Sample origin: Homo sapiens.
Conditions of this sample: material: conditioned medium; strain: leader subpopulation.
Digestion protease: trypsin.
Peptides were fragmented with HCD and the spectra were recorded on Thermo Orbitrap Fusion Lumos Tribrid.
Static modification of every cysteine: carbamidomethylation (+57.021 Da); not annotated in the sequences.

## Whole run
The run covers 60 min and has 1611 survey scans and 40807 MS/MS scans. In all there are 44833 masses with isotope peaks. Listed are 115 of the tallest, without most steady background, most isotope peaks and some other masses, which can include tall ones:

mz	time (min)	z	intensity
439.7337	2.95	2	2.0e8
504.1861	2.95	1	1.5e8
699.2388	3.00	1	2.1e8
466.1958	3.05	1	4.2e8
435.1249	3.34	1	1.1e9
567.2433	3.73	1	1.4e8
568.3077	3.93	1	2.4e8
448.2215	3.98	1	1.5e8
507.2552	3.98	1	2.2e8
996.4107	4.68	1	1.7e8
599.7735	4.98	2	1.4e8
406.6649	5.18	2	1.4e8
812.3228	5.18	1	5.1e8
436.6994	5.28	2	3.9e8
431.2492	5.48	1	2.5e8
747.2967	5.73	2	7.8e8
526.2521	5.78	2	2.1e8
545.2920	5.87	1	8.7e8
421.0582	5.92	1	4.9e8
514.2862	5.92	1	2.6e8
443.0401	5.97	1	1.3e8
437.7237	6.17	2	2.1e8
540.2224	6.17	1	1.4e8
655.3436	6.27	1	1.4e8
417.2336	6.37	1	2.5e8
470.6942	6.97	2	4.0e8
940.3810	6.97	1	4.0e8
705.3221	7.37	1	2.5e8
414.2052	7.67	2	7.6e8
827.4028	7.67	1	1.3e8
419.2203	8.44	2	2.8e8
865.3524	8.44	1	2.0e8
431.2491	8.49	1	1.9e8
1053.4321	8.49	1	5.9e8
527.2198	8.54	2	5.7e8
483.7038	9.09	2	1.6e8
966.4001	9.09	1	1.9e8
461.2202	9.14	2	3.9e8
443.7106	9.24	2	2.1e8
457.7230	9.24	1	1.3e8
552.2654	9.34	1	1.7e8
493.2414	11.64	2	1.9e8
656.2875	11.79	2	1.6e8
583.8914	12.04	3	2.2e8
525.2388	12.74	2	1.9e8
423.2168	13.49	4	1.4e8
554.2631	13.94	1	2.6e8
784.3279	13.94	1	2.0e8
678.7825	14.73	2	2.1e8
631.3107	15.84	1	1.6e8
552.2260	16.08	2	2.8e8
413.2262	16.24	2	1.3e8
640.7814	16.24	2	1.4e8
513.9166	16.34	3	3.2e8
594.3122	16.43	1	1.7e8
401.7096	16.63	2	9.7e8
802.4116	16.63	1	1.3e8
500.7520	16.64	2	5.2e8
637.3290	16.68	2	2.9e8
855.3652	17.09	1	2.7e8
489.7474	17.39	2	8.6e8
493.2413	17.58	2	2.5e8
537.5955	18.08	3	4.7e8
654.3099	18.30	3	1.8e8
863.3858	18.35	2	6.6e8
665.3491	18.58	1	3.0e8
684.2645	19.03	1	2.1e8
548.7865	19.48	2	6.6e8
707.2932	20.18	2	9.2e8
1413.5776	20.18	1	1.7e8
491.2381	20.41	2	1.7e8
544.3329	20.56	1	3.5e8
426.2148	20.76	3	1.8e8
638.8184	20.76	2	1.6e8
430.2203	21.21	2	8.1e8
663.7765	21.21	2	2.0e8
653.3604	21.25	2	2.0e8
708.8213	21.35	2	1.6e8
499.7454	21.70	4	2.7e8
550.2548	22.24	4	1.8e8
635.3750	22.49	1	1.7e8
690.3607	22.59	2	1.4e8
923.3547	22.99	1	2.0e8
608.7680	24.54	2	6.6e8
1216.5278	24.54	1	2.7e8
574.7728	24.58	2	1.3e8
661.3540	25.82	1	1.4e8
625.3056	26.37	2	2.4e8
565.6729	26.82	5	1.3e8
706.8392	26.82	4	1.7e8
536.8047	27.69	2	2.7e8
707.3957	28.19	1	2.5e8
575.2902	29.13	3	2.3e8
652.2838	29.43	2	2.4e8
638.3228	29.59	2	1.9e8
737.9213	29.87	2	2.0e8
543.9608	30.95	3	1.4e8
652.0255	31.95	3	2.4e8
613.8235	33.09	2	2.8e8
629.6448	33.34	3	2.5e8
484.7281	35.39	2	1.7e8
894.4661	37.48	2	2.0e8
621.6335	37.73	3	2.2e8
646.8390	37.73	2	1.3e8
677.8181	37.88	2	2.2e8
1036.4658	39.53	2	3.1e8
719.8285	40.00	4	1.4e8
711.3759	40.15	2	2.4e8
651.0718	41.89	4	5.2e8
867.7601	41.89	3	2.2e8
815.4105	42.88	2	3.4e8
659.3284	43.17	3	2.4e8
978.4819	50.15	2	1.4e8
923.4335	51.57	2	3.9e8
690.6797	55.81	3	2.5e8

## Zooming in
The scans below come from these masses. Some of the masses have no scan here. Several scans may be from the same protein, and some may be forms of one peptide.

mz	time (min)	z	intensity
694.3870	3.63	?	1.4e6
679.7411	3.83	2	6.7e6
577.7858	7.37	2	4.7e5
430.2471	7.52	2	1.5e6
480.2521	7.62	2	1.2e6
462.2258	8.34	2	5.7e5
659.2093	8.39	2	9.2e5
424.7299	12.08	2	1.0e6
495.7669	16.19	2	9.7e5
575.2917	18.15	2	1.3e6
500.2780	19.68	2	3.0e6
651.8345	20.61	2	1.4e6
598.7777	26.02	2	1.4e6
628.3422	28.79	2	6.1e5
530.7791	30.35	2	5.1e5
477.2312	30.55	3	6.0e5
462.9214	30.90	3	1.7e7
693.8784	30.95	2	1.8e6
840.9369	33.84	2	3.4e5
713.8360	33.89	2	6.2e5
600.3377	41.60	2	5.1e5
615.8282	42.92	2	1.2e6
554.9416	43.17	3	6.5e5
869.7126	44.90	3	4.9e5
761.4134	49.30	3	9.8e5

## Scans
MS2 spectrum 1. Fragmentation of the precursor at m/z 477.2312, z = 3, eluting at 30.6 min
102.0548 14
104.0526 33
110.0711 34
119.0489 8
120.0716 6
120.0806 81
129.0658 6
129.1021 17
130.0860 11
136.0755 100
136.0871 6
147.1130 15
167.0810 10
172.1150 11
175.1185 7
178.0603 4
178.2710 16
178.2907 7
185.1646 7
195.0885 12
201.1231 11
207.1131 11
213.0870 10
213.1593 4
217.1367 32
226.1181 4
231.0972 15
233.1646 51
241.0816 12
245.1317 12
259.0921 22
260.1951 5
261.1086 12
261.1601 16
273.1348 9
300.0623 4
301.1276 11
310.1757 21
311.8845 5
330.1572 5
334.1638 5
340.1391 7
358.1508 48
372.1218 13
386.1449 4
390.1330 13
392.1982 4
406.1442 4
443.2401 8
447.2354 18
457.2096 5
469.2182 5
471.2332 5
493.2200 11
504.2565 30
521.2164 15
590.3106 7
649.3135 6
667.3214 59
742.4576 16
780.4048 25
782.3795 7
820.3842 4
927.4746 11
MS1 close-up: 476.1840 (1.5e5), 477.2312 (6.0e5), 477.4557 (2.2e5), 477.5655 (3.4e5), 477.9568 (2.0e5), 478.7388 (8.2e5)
Possible sequences:
  EEMLFIYGHYK - 99%
Peak annotations: 102.0548: a1; 104.0526: M immonium; 110.0711: H immonium; 120.0806: F immonium; 129.1021: y1-H2O; 130.0860: y1-NH3; 136.0755: Y immonium; 147.1130: y1; 195.0885: GH internal; 217.1367: ML-CO internal; 231.0972: a2; 233.1646: LF-CO internal; 241.0816: b2-H2O; 245.1317: ML internal; 259.0921: b2; 261.1601: LF internal; 273.1348: HY-CO internal; 301.1276: HY internal; 310.1757: y2; 334.1638: y5++; 358.1508: YGH internal; 372.1218: b3-H2O; 390.1330: b3; 392.1982: MLF internal; 447.2354: y3; 471.2332: p-H2O+++; 504.2565: y4; 521.2164: YGHY internal; 667.3214: y5; 780.4048: y6; 927.4746: y7

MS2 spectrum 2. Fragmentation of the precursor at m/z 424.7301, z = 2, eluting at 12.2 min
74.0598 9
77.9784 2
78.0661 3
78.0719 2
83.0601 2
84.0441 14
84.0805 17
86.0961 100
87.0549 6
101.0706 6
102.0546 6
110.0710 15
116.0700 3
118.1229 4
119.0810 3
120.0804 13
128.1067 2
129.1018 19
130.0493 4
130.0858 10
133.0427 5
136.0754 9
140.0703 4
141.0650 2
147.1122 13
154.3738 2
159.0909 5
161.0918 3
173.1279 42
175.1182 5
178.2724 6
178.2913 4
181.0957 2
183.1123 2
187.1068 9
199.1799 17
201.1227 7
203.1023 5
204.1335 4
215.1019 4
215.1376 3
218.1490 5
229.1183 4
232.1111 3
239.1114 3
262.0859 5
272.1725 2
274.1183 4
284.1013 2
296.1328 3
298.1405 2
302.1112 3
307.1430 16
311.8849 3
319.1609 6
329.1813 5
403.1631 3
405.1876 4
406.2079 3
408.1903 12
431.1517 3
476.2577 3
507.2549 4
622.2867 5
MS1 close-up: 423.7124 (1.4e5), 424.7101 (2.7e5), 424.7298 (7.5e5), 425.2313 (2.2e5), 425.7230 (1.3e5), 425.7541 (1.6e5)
Possible sequences:
  LLDVTCK - 98%
Peak annotations: 74.0598: T immonium; 84.0805: K-NH3 immonium; 86.0961: L/I immonium; 129.1018: y1-H2O; 130.0858: y1-NH3; 133.0427: C(cam) immonium; 147.1122: y1; 199.1799: a2; 307.1430: y2; 408.1903: y3; 507.2549: y4; 622.2867: y5

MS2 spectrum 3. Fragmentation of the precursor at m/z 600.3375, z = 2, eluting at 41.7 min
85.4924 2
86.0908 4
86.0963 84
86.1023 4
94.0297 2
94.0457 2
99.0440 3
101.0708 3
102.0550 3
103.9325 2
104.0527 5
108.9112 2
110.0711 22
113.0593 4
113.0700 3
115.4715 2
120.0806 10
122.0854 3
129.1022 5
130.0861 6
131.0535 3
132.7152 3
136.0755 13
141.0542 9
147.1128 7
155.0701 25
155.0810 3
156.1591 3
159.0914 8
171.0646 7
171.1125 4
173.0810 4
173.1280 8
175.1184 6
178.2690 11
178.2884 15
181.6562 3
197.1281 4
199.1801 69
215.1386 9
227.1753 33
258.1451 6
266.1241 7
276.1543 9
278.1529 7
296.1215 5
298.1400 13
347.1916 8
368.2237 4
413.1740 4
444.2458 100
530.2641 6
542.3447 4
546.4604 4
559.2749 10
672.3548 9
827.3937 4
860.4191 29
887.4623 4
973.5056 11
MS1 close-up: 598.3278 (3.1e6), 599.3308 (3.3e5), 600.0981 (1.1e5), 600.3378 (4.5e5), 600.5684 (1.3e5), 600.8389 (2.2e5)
Possible sequences:
  ILLGMLDPAEK - 99%
Peak annotations: 86.0963: L/I immonium; 102.0550: E immonium; 104.0527: M immonium; 129.1022: y1-H2O; 130.0861: y1-NH3; 147.1128: y1; 171.1125: LG internal; 199.1801: a2; 227.1753: b2; 258.1451: y2-H2O; 276.1543: y2; 298.1400: PAE internal; 347.1916: y3; 444.2458: y4; 559.2749: y5; 672.3548: y6; 860.4191: y8; 973.5056: y9

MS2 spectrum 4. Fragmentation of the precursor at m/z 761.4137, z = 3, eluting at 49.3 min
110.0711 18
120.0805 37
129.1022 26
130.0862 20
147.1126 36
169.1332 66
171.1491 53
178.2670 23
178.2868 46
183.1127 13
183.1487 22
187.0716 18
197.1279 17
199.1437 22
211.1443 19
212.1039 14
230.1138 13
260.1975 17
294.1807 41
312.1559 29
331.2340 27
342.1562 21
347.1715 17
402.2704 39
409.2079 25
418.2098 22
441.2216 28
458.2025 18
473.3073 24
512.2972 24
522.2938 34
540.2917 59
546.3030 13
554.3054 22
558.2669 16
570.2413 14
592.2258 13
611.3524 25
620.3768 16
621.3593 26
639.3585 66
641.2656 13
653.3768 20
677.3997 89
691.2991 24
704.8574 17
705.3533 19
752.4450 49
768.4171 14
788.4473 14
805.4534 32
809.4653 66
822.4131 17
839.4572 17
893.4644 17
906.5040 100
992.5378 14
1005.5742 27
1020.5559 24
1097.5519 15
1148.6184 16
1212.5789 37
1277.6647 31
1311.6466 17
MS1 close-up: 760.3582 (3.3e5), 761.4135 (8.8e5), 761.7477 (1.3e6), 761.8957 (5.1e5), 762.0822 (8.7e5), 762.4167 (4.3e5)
Possible sequences:
  VVGFHVLGPNAGEVTQGFAAALK - 99%
Peak annotations: 110.0711: H immonium; 120.0805: F immonium; 129.1022: y1-H2O; 130.0862: y1-NH3; 147.1126: y1; 171.1491: a2; 187.0716: GE internal; 199.1437: b2; 212.1039: PN internal; 230.1138: TQ internal; 260.1975: y2; 331.2340: y3; 342.1562: GFH internal; 347.1715: GFAA internal; 402.2704: y4; 441.2216: VGFH internal; 473.3073: y5; 512.2972: a5; 540.2917: b5; 546.3030: b11++; 620.3768: y6; 639.3585: b6; 677.3997: y7; 752.4450: b7; 805.4534: y8; 809.4653: b8; 1005.5742: y10; 1020.5559: b10; 1148.6184: b12; 1277.6647: b13

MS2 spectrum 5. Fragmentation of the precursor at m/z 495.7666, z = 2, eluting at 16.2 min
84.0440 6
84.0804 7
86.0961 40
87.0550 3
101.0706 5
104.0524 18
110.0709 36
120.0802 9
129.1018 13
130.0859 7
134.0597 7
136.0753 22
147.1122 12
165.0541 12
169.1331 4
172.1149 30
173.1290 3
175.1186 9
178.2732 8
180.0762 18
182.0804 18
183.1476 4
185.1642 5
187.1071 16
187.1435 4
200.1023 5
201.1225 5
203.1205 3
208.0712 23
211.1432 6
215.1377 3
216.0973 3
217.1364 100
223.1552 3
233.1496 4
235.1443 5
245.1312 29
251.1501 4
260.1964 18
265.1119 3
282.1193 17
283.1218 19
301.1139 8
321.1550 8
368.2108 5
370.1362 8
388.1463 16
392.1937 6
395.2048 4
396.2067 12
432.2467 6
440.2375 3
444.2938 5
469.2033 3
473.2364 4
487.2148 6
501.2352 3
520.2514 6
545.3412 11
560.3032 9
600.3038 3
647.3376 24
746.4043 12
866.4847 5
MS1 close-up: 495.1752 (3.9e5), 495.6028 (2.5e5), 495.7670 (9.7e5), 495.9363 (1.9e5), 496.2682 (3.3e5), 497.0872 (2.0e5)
Possible sequences:
  MLVSGAGDIK - 99%
Peak annotations: 84.0804: K-NH3 immonium; 86.0961: L/I immonium; 104.0524: M immonium; 129.1018: y1-H2O; 130.0859: y1-NH3; 147.1122: y1; 216.0973: SGA internal; 217.1364: a2; 245.1312: b2; 260.1964: y2; 301.1139: GAGD internal; 432.2467: y4; 560.3032: y6; 647.3376: y7; 746.4043: y8

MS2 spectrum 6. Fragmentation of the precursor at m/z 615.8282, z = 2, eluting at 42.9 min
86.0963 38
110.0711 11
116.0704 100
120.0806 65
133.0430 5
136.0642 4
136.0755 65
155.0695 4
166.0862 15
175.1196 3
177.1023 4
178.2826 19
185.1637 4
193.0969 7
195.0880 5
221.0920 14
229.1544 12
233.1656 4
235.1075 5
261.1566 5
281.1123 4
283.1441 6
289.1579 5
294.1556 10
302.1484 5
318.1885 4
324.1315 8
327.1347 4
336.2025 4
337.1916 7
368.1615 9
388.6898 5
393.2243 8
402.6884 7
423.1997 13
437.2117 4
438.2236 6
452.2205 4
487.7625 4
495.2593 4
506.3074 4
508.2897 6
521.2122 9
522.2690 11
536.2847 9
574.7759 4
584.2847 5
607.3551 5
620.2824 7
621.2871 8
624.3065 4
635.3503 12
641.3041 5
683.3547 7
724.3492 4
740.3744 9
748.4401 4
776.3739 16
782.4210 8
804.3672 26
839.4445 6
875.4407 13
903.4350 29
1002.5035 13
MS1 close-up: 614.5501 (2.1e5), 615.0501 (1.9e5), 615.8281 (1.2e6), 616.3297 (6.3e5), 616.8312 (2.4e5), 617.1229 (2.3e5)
Possible sequences:
  YGFIEGHVVIP - 98%
Peak annotations: 86.0963: L/I immonium; 110.0711: H immonium; 116.0704: y1; 120.0806: F immonium; 136.0755: Y immonium; 193.0969: a2; 195.0880: GH internal; 221.0920: b2; 229.1544: y2; 294.1556: GHV internal; 324.1315: EGH internal; 336.2025: HVV internal; 368.1615: b3; 393.2243: GHVV internal; 402.6884: b7++; 423.1997: EGHV internal; 437.2117: IEGH internal; 452.2205: b8++; 776.3739: a7; 804.3672: b7; 875.4407: a8; 903.4350: b8; 1002.5035: b9

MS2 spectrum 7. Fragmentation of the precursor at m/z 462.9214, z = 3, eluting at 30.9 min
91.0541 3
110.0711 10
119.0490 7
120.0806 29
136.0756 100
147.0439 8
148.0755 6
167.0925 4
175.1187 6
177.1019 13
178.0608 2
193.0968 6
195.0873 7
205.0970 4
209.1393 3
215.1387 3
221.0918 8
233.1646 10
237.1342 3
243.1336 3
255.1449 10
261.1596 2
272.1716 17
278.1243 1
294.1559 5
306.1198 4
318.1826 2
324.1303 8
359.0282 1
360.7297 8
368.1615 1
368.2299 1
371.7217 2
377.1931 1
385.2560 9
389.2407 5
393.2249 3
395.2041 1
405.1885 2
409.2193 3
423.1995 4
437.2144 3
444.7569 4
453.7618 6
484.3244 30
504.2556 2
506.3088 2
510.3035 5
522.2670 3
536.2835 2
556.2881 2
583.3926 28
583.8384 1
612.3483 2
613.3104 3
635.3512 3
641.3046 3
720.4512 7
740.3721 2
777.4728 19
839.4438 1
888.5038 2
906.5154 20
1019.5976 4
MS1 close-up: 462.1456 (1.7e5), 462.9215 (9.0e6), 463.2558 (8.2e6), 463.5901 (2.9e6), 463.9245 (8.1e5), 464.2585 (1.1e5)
Relative to scan 6, this peptide measures about 156.10 Da heavier. Shared peaks include that scan's b2 and b3. Moved by the same mass: that scan's y1 to 272.1716 (y2 here), y2 to 385.2560 (y3 here).
Possible sequences:
  YGFIEGHVVIPR - 99%
Peak annotations: 110.0711: H immonium; 120.0806: F immonium; 136.0756: Y immonium; 167.0925: GH-CO internal; 175.1187: y1; 177.1019: GF-CO internal; 193.0968: a2; 195.0873: GH internal; 205.0970: GF internal; 209.1393: HV-CO internal; 215.1387: IE-CO internal; 221.0918: b2; 233.1646: FI-CO internal; 237.1342: HV internal; 243.1336: IE internal; 255.1449: y2-NH3; 261.1596: FI internal; 272.1716: y2; 294.1559: GHV internal; 306.1198: EGH-H2O internal; 318.1826: GFI internal; 324.1303: EGH internal; 360.7297: y6++; 368.1615: b3; 368.2299: y3-NH3; 385.2560: y3; 389.2407: y7++; 393.2249: GHVV internal; 423.1995: EGHV internal; 437.2144: IEGH internal; 444.7569: y8-H2O++; 453.7618: y8++; 484.3244: y4; 510.3035: y9++; 583.3926: y5; 583.8384: y10++; 612.3483: y11++; 720.4512: y6; 777.4728: y7; 888.5038: y8-H2O; 906.5154: y8; 1019.5976: y9

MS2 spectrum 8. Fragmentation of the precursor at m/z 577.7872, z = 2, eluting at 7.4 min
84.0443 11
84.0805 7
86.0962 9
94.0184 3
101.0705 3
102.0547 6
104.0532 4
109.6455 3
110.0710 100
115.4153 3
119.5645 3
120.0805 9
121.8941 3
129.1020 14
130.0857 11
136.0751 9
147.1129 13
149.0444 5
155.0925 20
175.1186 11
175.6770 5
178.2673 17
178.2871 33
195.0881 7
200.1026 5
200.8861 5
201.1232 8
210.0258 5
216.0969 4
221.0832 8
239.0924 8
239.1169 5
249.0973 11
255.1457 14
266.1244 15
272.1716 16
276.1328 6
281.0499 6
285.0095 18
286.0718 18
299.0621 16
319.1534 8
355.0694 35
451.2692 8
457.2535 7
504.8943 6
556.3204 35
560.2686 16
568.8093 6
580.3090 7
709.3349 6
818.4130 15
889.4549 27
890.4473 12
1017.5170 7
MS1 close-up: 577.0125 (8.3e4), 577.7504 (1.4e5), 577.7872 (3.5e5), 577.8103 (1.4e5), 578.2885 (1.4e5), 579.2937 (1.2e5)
Possible sequences:
  HQAFDVGQPR - 99%
Peak annotations: 84.0443: Q-NH3 immonium; 101.0705: Q immonium; 110.0710: H immonium; 120.0805: F immonium; 175.1186: y1; 200.1026: QA internal; 249.0973: b2-NH3; 255.1457: y2-NH3; 266.1244: b2; 272.1716: y2; 319.1534: b3-H2O; 457.2535: y4; 556.3204: y5; 818.4130: y7; 889.4549: y8; 1017.5170: y9

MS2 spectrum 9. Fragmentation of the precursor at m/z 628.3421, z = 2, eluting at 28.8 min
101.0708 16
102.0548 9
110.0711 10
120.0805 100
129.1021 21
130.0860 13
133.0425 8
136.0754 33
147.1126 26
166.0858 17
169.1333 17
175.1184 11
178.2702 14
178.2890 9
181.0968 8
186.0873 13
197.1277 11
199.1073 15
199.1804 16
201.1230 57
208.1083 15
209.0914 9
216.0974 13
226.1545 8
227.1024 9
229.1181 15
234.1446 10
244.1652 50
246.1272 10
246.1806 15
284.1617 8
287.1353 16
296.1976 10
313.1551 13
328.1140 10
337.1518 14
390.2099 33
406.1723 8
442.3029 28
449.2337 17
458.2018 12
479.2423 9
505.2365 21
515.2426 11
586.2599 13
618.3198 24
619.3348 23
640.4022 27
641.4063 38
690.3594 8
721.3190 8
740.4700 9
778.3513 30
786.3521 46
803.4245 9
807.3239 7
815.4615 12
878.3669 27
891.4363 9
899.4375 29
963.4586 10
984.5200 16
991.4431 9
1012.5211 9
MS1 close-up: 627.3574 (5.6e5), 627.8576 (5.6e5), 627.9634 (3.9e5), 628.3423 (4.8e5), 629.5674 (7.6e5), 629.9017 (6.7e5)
Possible sequences:
  RDWNVDLIPK - 75%
  other - 25%
Peak annotations: 129.1021: y1-H2O; 130.0860: y1-NH3; 147.1126: y1; 226.1545: y2-H2O; 244.1652: y2; 619.3348: p-H2O++; 786.3521: b6; 899.4375: b7; 984.5200: a8; 1012.5211: b8

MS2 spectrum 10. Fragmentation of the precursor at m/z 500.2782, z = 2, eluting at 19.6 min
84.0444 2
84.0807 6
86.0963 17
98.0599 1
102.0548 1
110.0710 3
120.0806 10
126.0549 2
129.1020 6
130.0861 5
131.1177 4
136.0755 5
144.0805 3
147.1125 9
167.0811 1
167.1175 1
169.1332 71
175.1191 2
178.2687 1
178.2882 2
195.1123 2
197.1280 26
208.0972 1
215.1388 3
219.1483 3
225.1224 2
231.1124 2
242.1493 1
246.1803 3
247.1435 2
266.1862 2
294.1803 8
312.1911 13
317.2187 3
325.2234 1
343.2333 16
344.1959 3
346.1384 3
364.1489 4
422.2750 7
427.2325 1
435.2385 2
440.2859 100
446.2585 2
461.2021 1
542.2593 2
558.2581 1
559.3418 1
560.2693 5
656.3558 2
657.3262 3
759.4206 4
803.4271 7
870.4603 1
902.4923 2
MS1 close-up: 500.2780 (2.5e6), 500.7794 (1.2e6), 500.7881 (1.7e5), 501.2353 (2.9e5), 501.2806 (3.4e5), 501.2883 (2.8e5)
Possible sequences:
  PVFTDPPVK - 99%
Peak annotations: 84.0807: K-NH3 immonium; 120.0806: F immonium; 129.1020: y1-H2O; 130.0861: y1-NH3; 147.1125: y1; 167.1175: PP-CO internal; 169.1332: a2; 195.1123: PP internal; 197.1280: b2; 219.1483: VF-CO internal; 246.1803: y2; 247.1435: VF internal; 294.1803: PPV internal; 325.2234: y3-H2O; 343.2333: y3; 344.1959: b3; 346.1384: FTD-H2O internal; 364.1489: FTD internal; 422.2750: y4-H2O; 427.2325: b4-H2O; 440.2859: y4; 461.2021: FTDP internal; 542.2593: b5-H2O; 560.2693: b5; 656.3558: y6; 657.3262: b6; 803.4271: y7; 902.4923: y8

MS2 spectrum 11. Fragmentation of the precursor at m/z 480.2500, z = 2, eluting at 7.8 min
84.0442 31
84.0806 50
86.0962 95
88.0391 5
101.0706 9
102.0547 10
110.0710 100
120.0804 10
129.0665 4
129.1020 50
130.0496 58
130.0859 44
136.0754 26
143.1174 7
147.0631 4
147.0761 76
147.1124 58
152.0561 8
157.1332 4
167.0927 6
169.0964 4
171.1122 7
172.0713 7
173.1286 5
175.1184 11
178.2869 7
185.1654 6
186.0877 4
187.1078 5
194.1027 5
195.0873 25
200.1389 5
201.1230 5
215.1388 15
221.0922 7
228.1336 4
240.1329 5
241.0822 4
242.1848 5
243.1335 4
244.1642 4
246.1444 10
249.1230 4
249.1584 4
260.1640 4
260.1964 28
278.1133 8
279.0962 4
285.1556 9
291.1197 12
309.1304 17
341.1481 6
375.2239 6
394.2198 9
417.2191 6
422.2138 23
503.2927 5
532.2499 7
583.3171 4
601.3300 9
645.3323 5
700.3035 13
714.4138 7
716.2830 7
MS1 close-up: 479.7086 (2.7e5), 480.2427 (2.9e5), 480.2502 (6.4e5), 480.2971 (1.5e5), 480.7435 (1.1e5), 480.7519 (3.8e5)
Possible sequences:
  HGNLYDLK - 99%
Peak annotations: 84.0806: K-NH3 immonium; 86.0962: L/I immonium; 88.0391: D immonium; 110.0710: H immonium; 129.1020: y1-H2O; 130.0859: y1-NH3; 136.0754: Y immonium; 147.1124: y1; 167.0927: a2; 172.0713: GN internal; 195.0873: b2; 200.1389: NL-CO internal; 228.1336: NL internal; 242.1848: y2-H2O; 260.1964: y2; 279.0962: YD internal; 285.1556: GNL internal; 291.1197: b3-H2O; 309.1304: b3; 375.2239: y3; 394.2198: a4; 422.2138: b4; 700.3035: b6

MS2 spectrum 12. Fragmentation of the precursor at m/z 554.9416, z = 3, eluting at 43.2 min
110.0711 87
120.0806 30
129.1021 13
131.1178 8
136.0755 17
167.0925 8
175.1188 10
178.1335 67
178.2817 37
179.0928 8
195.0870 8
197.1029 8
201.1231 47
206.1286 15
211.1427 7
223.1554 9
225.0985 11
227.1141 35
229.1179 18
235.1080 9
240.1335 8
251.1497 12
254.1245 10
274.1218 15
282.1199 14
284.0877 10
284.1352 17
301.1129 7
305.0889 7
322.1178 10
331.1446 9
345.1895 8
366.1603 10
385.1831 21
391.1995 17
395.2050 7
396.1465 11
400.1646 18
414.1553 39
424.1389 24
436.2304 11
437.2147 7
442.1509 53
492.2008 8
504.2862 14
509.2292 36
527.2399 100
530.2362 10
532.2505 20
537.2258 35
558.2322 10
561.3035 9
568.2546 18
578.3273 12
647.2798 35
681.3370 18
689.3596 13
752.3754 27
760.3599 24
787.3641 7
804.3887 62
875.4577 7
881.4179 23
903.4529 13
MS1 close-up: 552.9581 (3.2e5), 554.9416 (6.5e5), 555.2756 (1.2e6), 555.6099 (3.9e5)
Possible sequences:
  KFDLGQDVIDFTGHA - 99%
Peak annotations: 110.0711: H immonium; 120.0806: F immonium; 227.1141: y2; 284.1352: y3; 301.1129: GQD internal; 345.1895: b6++; 385.1831: y4; 391.1995: b3; 504.2862: b4; 532.2505: y5; 561.3035: b5; 647.2798: y6; 681.3370: b12-H2O++; 689.3596: b6; 760.3599: y7; 787.3641: b7-NH3; 804.3887: b7; 875.4577: a8; 903.4529: b8

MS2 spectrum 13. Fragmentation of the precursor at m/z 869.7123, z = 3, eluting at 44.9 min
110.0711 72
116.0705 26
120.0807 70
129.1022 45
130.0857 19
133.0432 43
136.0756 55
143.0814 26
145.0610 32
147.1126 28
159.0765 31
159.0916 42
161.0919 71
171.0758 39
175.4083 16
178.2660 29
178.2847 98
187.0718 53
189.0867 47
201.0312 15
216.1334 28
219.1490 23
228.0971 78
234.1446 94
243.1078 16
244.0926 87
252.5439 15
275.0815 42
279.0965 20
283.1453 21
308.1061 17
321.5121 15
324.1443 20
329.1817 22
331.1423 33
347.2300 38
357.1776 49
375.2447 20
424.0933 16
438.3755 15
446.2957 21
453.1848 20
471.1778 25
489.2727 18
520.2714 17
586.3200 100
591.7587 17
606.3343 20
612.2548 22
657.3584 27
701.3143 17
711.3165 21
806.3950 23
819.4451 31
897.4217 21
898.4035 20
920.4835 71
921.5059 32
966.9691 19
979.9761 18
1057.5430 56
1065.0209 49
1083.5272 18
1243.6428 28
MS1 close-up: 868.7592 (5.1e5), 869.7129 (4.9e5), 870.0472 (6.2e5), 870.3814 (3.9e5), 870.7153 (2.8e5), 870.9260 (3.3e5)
Possible sequences:
  TSGEGGCFYEFEWHTAAACVLSK - 99%
Peak annotations: 110.0711: H immonium; 120.0807: F immonium; 129.1022: y1-H2O; 130.0857: y1-NH3; 133.0432: C(cam) immonium; 136.0756: Y immonium; 143.0814: AA internal; 145.0610: SG internal; 147.1126: y1; 159.0765: GE-CO internal; 159.0916: W immonium; 161.0919: a2; 171.0758: b2-H2O; 187.0718: GE internal; 189.0867: b2; 216.1334: y2-H2O; 228.0971: b3-H2O; 234.1446: y2; 244.0926: GEG internal; 275.0815: GGC internal; 308.1061: CF internal; 324.1443: WH internal; 331.1423: ACV internal; 347.2300: y3; 446.2957: y4; 453.1848: EWH internal; 471.1778: b6-H2O; 520.2714: y10-H2O++; 606.3343: y5; 819.4451: y8; 897.4217: y15-H2O++; 920.4835: y9; 1057.5430: y10; 1243.6428: y11

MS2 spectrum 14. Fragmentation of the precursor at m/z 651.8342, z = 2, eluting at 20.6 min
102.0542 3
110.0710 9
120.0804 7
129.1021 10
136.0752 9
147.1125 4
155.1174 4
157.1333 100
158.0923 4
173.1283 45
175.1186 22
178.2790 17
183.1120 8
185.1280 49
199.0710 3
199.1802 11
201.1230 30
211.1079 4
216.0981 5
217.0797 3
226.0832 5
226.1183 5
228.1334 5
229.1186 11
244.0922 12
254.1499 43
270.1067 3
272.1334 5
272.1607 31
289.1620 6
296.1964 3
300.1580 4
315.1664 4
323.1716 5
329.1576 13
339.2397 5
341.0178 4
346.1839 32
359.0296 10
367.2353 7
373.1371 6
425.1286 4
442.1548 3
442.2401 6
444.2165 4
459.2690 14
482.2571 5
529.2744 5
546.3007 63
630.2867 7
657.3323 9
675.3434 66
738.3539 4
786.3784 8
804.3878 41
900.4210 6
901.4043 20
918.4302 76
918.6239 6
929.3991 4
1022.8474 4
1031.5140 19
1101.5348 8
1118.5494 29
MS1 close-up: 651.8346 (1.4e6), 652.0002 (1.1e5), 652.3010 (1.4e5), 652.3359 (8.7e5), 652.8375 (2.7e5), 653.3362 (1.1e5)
Possible sequences:
  ALSLNEESLGNR - 99%
Peak annotations: 102.0542: E immonium; 157.1333: a2; 158.0923: y1-NH3; 173.1283: LS-CO internal; 175.1186: y1; 183.1120: LS-H2O internal; 185.1280: b2; 201.1230: LS internal; 216.0981: NE-CO internal; 226.0832: NE-H2O internal; 228.1334: LN internal; 244.0922: NE internal; 254.1499: b3-H2O; 272.1334: y2-NH3; 272.1607: b3; 289.1620: y2; 315.1664: SLN internal; 329.1576: y3-NH3; 346.1839: y3; 367.2353: b4-H2O; 373.1371: NEE internal; 442.2401: y4-NH3; 459.2690: y4; 482.2571: b5-NH3; 529.2744: y5-NH3; 546.3007: y5; 657.3323: y6-H2O; 675.3434: y6; 786.3784: y7-H2O; 804.3878: y7; 900.4210: y8-H2O; 901.4043: y8-NH3; 918.4302: y8; 1031.5140: y9; 1118.5494: y10

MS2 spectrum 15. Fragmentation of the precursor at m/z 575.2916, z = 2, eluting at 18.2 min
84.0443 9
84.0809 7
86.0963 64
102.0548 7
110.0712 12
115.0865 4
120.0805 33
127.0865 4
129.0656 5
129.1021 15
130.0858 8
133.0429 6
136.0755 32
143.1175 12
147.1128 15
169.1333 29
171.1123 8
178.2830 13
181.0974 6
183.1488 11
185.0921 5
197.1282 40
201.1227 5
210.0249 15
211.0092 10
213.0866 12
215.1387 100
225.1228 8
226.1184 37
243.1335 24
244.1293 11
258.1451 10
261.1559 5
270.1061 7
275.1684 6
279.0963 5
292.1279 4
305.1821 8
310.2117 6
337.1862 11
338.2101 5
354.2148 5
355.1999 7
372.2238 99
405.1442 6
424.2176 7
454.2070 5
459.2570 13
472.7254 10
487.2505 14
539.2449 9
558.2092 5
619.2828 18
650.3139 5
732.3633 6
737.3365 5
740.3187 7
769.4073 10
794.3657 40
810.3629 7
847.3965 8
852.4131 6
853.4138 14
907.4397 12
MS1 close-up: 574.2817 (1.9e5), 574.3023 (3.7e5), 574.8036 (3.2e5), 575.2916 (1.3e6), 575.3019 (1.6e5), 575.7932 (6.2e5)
Possible sequences:
  ELLGSYDPQK - 99%
Peak annotations: 84.0443: E-H2O immonium; 84.0809: K-NH3 immonium; 86.0963: L/I immonium; 102.0548: a1; 129.1021: y1-H2O; 130.0858: y1-NH3; 136.0755: Y immonium; 143.1175: LG-CO internal; 147.1128: y1; 171.1123: LG internal; 185.0921: DP-CO internal; 213.0866: DP internal; 215.1387: a2; 225.1228: b2-H2O; 226.1184: PQ internal; 243.1335: b2; 258.1451: y2-NH3; 275.1684: y2; 279.0963: YD internal; 338.2101: b3-H2O; 354.2148: y3-H2O; 355.1999: y3-NH3; 372.2238: y3; 487.2505: y4; 650.3139: y5; 794.3657: y7

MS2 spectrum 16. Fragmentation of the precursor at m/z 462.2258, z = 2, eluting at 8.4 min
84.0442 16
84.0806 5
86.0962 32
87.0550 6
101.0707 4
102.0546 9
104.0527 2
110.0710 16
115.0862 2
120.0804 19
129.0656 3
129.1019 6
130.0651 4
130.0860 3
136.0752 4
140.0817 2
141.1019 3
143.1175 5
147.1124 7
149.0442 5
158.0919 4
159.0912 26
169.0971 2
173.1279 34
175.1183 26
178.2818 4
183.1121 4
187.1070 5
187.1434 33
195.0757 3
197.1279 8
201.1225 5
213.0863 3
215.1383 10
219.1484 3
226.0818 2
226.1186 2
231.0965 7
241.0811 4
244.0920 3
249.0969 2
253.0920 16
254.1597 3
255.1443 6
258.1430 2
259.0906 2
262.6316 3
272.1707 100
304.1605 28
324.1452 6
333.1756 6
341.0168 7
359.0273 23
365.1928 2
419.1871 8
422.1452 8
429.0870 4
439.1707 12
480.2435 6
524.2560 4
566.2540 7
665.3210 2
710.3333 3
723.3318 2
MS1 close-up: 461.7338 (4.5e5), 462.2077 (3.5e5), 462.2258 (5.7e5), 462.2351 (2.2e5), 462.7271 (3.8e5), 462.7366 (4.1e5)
Possible sequences:
  SLNEFGEK - 65%
  other - 35%
Peak annotations: 84.0442: E-H2O immonium; 84.0806: K-NH3 immonium; 86.0962: L/I immonium; 87.0550: N immonium; 102.0546: E immonium; 120.0804: F immonium; 129.1019: y1-H2O; 130.0860: y1-NH3; 147.1124: y1; 173.1279: a2; 183.1121: b2-H2O; 201.1225: b2; 258.1430: y2-H2O; 333.1756: y3; 480.2435: y4; 723.3318: y6

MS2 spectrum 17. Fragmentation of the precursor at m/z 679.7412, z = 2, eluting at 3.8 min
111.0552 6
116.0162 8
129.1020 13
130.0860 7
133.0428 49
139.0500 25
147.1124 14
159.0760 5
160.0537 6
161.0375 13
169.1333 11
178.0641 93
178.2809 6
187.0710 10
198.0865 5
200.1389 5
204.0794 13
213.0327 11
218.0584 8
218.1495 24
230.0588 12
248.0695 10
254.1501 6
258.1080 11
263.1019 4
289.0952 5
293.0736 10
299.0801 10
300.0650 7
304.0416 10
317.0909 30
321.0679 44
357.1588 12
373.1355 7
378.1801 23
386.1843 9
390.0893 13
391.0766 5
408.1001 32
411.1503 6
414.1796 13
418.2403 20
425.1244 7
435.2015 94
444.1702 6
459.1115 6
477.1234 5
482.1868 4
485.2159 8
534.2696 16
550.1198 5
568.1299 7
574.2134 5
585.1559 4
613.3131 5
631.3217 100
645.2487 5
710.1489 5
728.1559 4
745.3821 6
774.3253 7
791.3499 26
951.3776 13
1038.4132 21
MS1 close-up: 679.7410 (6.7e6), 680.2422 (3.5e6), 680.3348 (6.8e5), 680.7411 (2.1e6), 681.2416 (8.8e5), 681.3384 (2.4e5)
Possible sequences:
  CCSCCPVGCAK - 99%
Peak annotations: 129.1020: y1-H2O; 130.0860: y1-NH3; 133.0428: a1; 147.1124: y1; 200.1389: y2-H2O; 218.0584: GC internal; 218.1495: y2; 230.0588: CS-H2O internal; 248.0695: CS internal; 254.1501: PVG internal; 289.0952: GCA internal; 293.0736: a2; 321.0679: b2; 357.1588: CPV internal; 378.1801: y3; 390.0893: b3-H2O; 408.1001: b3; 414.1796: CPVG internal; 435.2015: y4; 485.2159: PVGCA internal; 534.2696: y5; 550.1198: b4-H2O; 568.1299: b4; 631.3217: y6; 710.1489: b5-H2O; 728.1559: b5; 774.3253: y7-NH3; 791.3499: y7; 951.3776: y8; 1038.4132: y9

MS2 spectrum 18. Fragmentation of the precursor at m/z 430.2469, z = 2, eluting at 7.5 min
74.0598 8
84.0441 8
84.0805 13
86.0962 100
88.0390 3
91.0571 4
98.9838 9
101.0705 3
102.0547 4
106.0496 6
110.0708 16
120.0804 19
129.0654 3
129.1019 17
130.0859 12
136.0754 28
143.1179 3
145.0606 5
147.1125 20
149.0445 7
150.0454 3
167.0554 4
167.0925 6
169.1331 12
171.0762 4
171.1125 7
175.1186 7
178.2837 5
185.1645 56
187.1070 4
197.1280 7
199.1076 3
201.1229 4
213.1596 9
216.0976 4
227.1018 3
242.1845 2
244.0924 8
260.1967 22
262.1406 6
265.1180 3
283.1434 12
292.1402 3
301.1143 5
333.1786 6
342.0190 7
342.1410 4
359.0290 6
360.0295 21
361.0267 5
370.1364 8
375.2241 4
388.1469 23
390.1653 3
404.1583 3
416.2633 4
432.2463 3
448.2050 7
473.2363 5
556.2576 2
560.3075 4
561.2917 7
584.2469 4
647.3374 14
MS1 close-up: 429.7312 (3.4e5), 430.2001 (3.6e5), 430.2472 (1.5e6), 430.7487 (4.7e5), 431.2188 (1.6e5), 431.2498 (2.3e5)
Against scan 5, this peptide measures about 131.04 Da lighter. The peaks in common include scan 5's y1, y2, y4, y6 and y7.
Possible sequences:
  LVSGAGDIK - 99%
Peak annotations: 84.0805: K-NH3 immonium; 86.0962: L/I immonium; 88.0390: D immonium; 129.1019: y1-H2O; 130.0859: y1-NH3; 147.1125: y1; 185.1645: a2; 213.1596: b2; 216.0976: SGA internal; 242.1845: y2-H2O; 244.0924: AGD internal; 260.1967: y2; 301.1143: GAGD internal; 375.2241: y3; 432.2463: y4; 560.3075: y6; 647.3374: y7

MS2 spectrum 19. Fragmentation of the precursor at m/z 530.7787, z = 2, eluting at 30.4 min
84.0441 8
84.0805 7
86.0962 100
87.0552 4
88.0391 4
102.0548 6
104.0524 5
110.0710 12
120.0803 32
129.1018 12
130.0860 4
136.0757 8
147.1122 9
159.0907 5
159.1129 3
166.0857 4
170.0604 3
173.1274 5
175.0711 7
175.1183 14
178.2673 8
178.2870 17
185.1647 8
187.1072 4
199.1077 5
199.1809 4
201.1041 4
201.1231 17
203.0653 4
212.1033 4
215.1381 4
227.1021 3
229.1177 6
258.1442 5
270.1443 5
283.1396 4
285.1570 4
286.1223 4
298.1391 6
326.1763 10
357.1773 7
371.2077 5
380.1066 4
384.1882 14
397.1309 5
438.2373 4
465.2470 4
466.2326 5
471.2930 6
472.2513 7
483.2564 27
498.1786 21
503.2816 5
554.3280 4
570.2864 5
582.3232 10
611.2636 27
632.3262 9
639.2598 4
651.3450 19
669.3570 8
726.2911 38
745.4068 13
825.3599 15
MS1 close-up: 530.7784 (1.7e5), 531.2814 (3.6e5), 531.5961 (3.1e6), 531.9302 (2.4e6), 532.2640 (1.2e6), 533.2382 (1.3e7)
Possible sequences:
  DSLLENLEK - 90%
Peak annotations: 84.0441: E-H2O immonium; 84.0805: K-NH3 immonium; 86.0962: L/I immonium; 87.0552: N immonium; 88.0391: a1; 102.0548: E immonium; 129.1018: y1-H2O; 130.0860: y1-NH3; 147.1122: y1; 175.0711: a2; 203.0653: b2; 258.1442: y2-H2O; 298.1391: b3-H2O; 357.1773: LEN internal; 503.2816: y4; 632.3262: y5; 745.4068: y6

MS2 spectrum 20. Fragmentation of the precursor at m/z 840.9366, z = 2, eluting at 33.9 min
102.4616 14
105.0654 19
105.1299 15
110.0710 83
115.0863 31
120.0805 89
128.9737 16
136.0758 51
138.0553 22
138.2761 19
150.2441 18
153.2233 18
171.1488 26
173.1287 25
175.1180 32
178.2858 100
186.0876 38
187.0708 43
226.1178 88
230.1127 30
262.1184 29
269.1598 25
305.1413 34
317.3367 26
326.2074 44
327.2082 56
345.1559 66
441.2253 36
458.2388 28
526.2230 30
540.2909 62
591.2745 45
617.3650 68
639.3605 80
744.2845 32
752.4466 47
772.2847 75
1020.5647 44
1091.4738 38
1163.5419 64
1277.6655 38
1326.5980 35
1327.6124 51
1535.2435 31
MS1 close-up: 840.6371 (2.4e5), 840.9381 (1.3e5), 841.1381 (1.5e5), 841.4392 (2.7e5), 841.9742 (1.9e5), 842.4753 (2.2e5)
Relative to scan 4, this peptide measures about 601.36 Da lighter. Recurring here: that scan's b5, b6, b7, b10 and b13.
Possible sequences:
  VVGFHVLGPNAGEVTQG - 90%
Peak annotations: 110.0710: H immonium; 120.0805: F immonium; 171.1488: a2; 186.0876: y2-H2O; 187.0708: y2-NH3; 305.1413: y3; 441.2253: VGFH internal; 540.2909: b5; 639.3605: b6; 752.4466: b7; 1020.5647: b10; 1277.6655: b13

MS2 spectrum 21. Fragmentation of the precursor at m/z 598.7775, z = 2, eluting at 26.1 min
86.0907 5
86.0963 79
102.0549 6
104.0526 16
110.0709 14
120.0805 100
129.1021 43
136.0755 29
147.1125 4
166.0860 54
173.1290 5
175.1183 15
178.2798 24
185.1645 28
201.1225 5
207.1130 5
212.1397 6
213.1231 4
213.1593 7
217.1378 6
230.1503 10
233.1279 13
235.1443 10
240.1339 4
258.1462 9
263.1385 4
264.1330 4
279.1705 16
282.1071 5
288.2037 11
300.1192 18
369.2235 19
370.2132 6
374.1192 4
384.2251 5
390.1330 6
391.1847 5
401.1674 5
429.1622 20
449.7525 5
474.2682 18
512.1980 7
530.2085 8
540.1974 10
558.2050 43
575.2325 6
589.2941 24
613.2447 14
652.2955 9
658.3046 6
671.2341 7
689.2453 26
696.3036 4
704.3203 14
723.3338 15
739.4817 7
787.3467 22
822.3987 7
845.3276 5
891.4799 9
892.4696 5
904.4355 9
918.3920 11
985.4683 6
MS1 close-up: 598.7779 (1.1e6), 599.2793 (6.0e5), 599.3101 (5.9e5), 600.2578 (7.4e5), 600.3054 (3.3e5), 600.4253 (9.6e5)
Possible sequences:
  TKPSDEEMLF - 99%
Peak annotations: 86.0963: L/I immonium; 102.0549: E immonium; 104.0526: M immonium; 120.0805: F immonium; 166.0860: y1; 212.1397: b2-H2O; 213.1231: b2-NH3; 230.1503: b2; 279.1705: y2; 282.1071: PSD-H2O internal; 300.1192: PSD internal; 374.1192: DEE internal; 390.1330: EEM internal; 429.1622: PSDE internal; 558.2050: PSDEE internal; 658.3046: b6; 689.2453: PSDEEM internal; 787.3467: b7; 918.3920: b8

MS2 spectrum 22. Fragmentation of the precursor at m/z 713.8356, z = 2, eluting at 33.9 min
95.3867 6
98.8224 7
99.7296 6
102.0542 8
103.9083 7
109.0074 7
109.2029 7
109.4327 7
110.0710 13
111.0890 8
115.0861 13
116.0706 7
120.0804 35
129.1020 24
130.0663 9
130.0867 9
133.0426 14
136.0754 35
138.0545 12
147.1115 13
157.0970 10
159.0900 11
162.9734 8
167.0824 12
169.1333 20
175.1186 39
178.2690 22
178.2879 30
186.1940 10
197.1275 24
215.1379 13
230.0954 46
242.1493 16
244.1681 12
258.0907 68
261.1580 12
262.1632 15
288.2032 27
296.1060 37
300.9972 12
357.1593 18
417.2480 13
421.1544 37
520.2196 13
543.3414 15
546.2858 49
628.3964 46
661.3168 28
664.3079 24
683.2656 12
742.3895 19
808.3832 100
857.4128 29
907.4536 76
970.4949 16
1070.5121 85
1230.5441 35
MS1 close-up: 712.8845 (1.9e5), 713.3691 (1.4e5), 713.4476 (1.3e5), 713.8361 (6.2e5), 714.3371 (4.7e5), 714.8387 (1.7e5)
Possible sequences:
  VPCYVFDEELR - 99%
Peak annotations: 102.0542: E immonium; 120.0804: F immonium; 133.0426: C(cam) immonium; 136.0754: Y immonium; 169.1333: a2; 175.1186: y1; 197.1275: b2; 230.0954: PC-CO internal; 258.0907: PC internal; 288.2032: y2; 357.1593: b3; 417.2480: y3; 421.1544: PCY internal; 520.2196: b4; 546.2858: y4; 661.3168: y5; 664.3079: y10++; 808.3832: y6; 907.4536: y7; 1070.5121: y8; 1230.5441: y9

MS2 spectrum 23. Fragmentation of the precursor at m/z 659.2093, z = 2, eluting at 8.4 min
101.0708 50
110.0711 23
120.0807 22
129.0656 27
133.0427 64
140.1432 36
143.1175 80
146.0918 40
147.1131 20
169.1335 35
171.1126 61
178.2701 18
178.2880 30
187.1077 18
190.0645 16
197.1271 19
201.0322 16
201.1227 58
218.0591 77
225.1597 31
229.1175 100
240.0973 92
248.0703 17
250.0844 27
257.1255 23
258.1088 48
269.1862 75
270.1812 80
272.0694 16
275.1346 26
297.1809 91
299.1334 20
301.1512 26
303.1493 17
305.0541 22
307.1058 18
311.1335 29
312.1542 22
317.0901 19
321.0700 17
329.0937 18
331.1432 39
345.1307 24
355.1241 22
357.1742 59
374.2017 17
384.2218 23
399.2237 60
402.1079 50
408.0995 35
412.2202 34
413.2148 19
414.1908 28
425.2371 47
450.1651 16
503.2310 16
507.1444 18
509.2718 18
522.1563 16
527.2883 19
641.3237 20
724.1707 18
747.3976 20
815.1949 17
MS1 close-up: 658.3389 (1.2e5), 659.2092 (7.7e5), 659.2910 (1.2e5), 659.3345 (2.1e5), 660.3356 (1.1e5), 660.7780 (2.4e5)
Possible sequences:
  SCCSCCPVGCA - 70%
  other - 30%
Peak annotations: 133.0427: C(cam) immonium; 248.0703: b2; 250.0844: y2; 307.1058: y3; 408.0995: b3; 503.2310: y5; 815.1949: b6

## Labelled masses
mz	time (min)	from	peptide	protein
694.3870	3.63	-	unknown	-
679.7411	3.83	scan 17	CCSCCPVGCAK	MT1X (or a close relative)
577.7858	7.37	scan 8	HQAFDVGQPR	IGF2R
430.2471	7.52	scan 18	LVSGAGDIK	CCT6A (or a close relative)
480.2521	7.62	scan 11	HGNLYDLK	IGF2R
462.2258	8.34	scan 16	SLNEFGEK (uncertain)	TARS1, if the peptide is right
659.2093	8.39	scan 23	SCCSCCPVGCA (uncertain)	MT1X (or a close relative), if the peptide is right
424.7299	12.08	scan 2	LLDVTCK	SKP1
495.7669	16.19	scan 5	MLVSGAGDIK	CCT6A (or a close relative)
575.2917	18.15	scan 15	ELLGSYDPQK	ACP1
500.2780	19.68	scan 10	PVFTDPPVK	PIN4
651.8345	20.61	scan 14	ALSLNEESLGNR	EIF4B
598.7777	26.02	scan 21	TKPSDEEMLF	DBI
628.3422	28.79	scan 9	RDWNVDLIPK (uncertain)	GDI2 (or a close relative), if the peptide is right
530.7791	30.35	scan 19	DSLLENLEK	HNRNPC (or a close relative)
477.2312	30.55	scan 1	EEMLFIYGHYK	DBI
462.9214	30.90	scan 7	YGFIEGHVVIPR	CD44
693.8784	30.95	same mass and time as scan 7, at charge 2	YGFIEGHVVIPR	CD44
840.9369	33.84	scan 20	VVGFHVLGPNAGEVTQG	TXNRD1
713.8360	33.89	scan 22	VPCYVFDEELR	IGF2R
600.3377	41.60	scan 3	ILLGMLDPAEK	PRDX6
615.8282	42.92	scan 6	YGFIEGHVVIP	CD44
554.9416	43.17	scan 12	KFDLGQDVIDFTGHA	GDI2 (or a close relative)
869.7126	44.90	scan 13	TSGEGGCFYEFEWHTAAACVLSK	IGF2R
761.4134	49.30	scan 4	VVGFHVLGPNAGEVTQGFAAALK	TXNRD1

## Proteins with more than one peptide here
- Scans 1 and 21: 2 peptides of Acyl-CoA-binding protein (DBI, P07108). These scans cover residues 18-33 of its 87 residues.
- Scans 4 and 20: 2 peptides of Thioredoxin reductase 1, cytoplasmic (TXNRD1, Q16881). These scans cover residues 585-607 of its 649 residues.
- Scans 5 and 18: 2 peptides of T-complex protein 1 subunit zeta (CCT6A, P40227). These scans cover residues 46-55 of its 531 residues. Each could also come from a close relative.
- Scans 6 and 7: 2 peptides of CD44 antigen (CD44, P16070). These scans cover residues 79-90 of its 742 residues.
- Scans 8, 11, 13 and 22: 4 peptides of Cation-independent mannose-6-phosphate receptor (IGF2R, P11717). These scans cover residues 172-182, 240-249, 599-621 and 1234-1241 of its 2491 residues.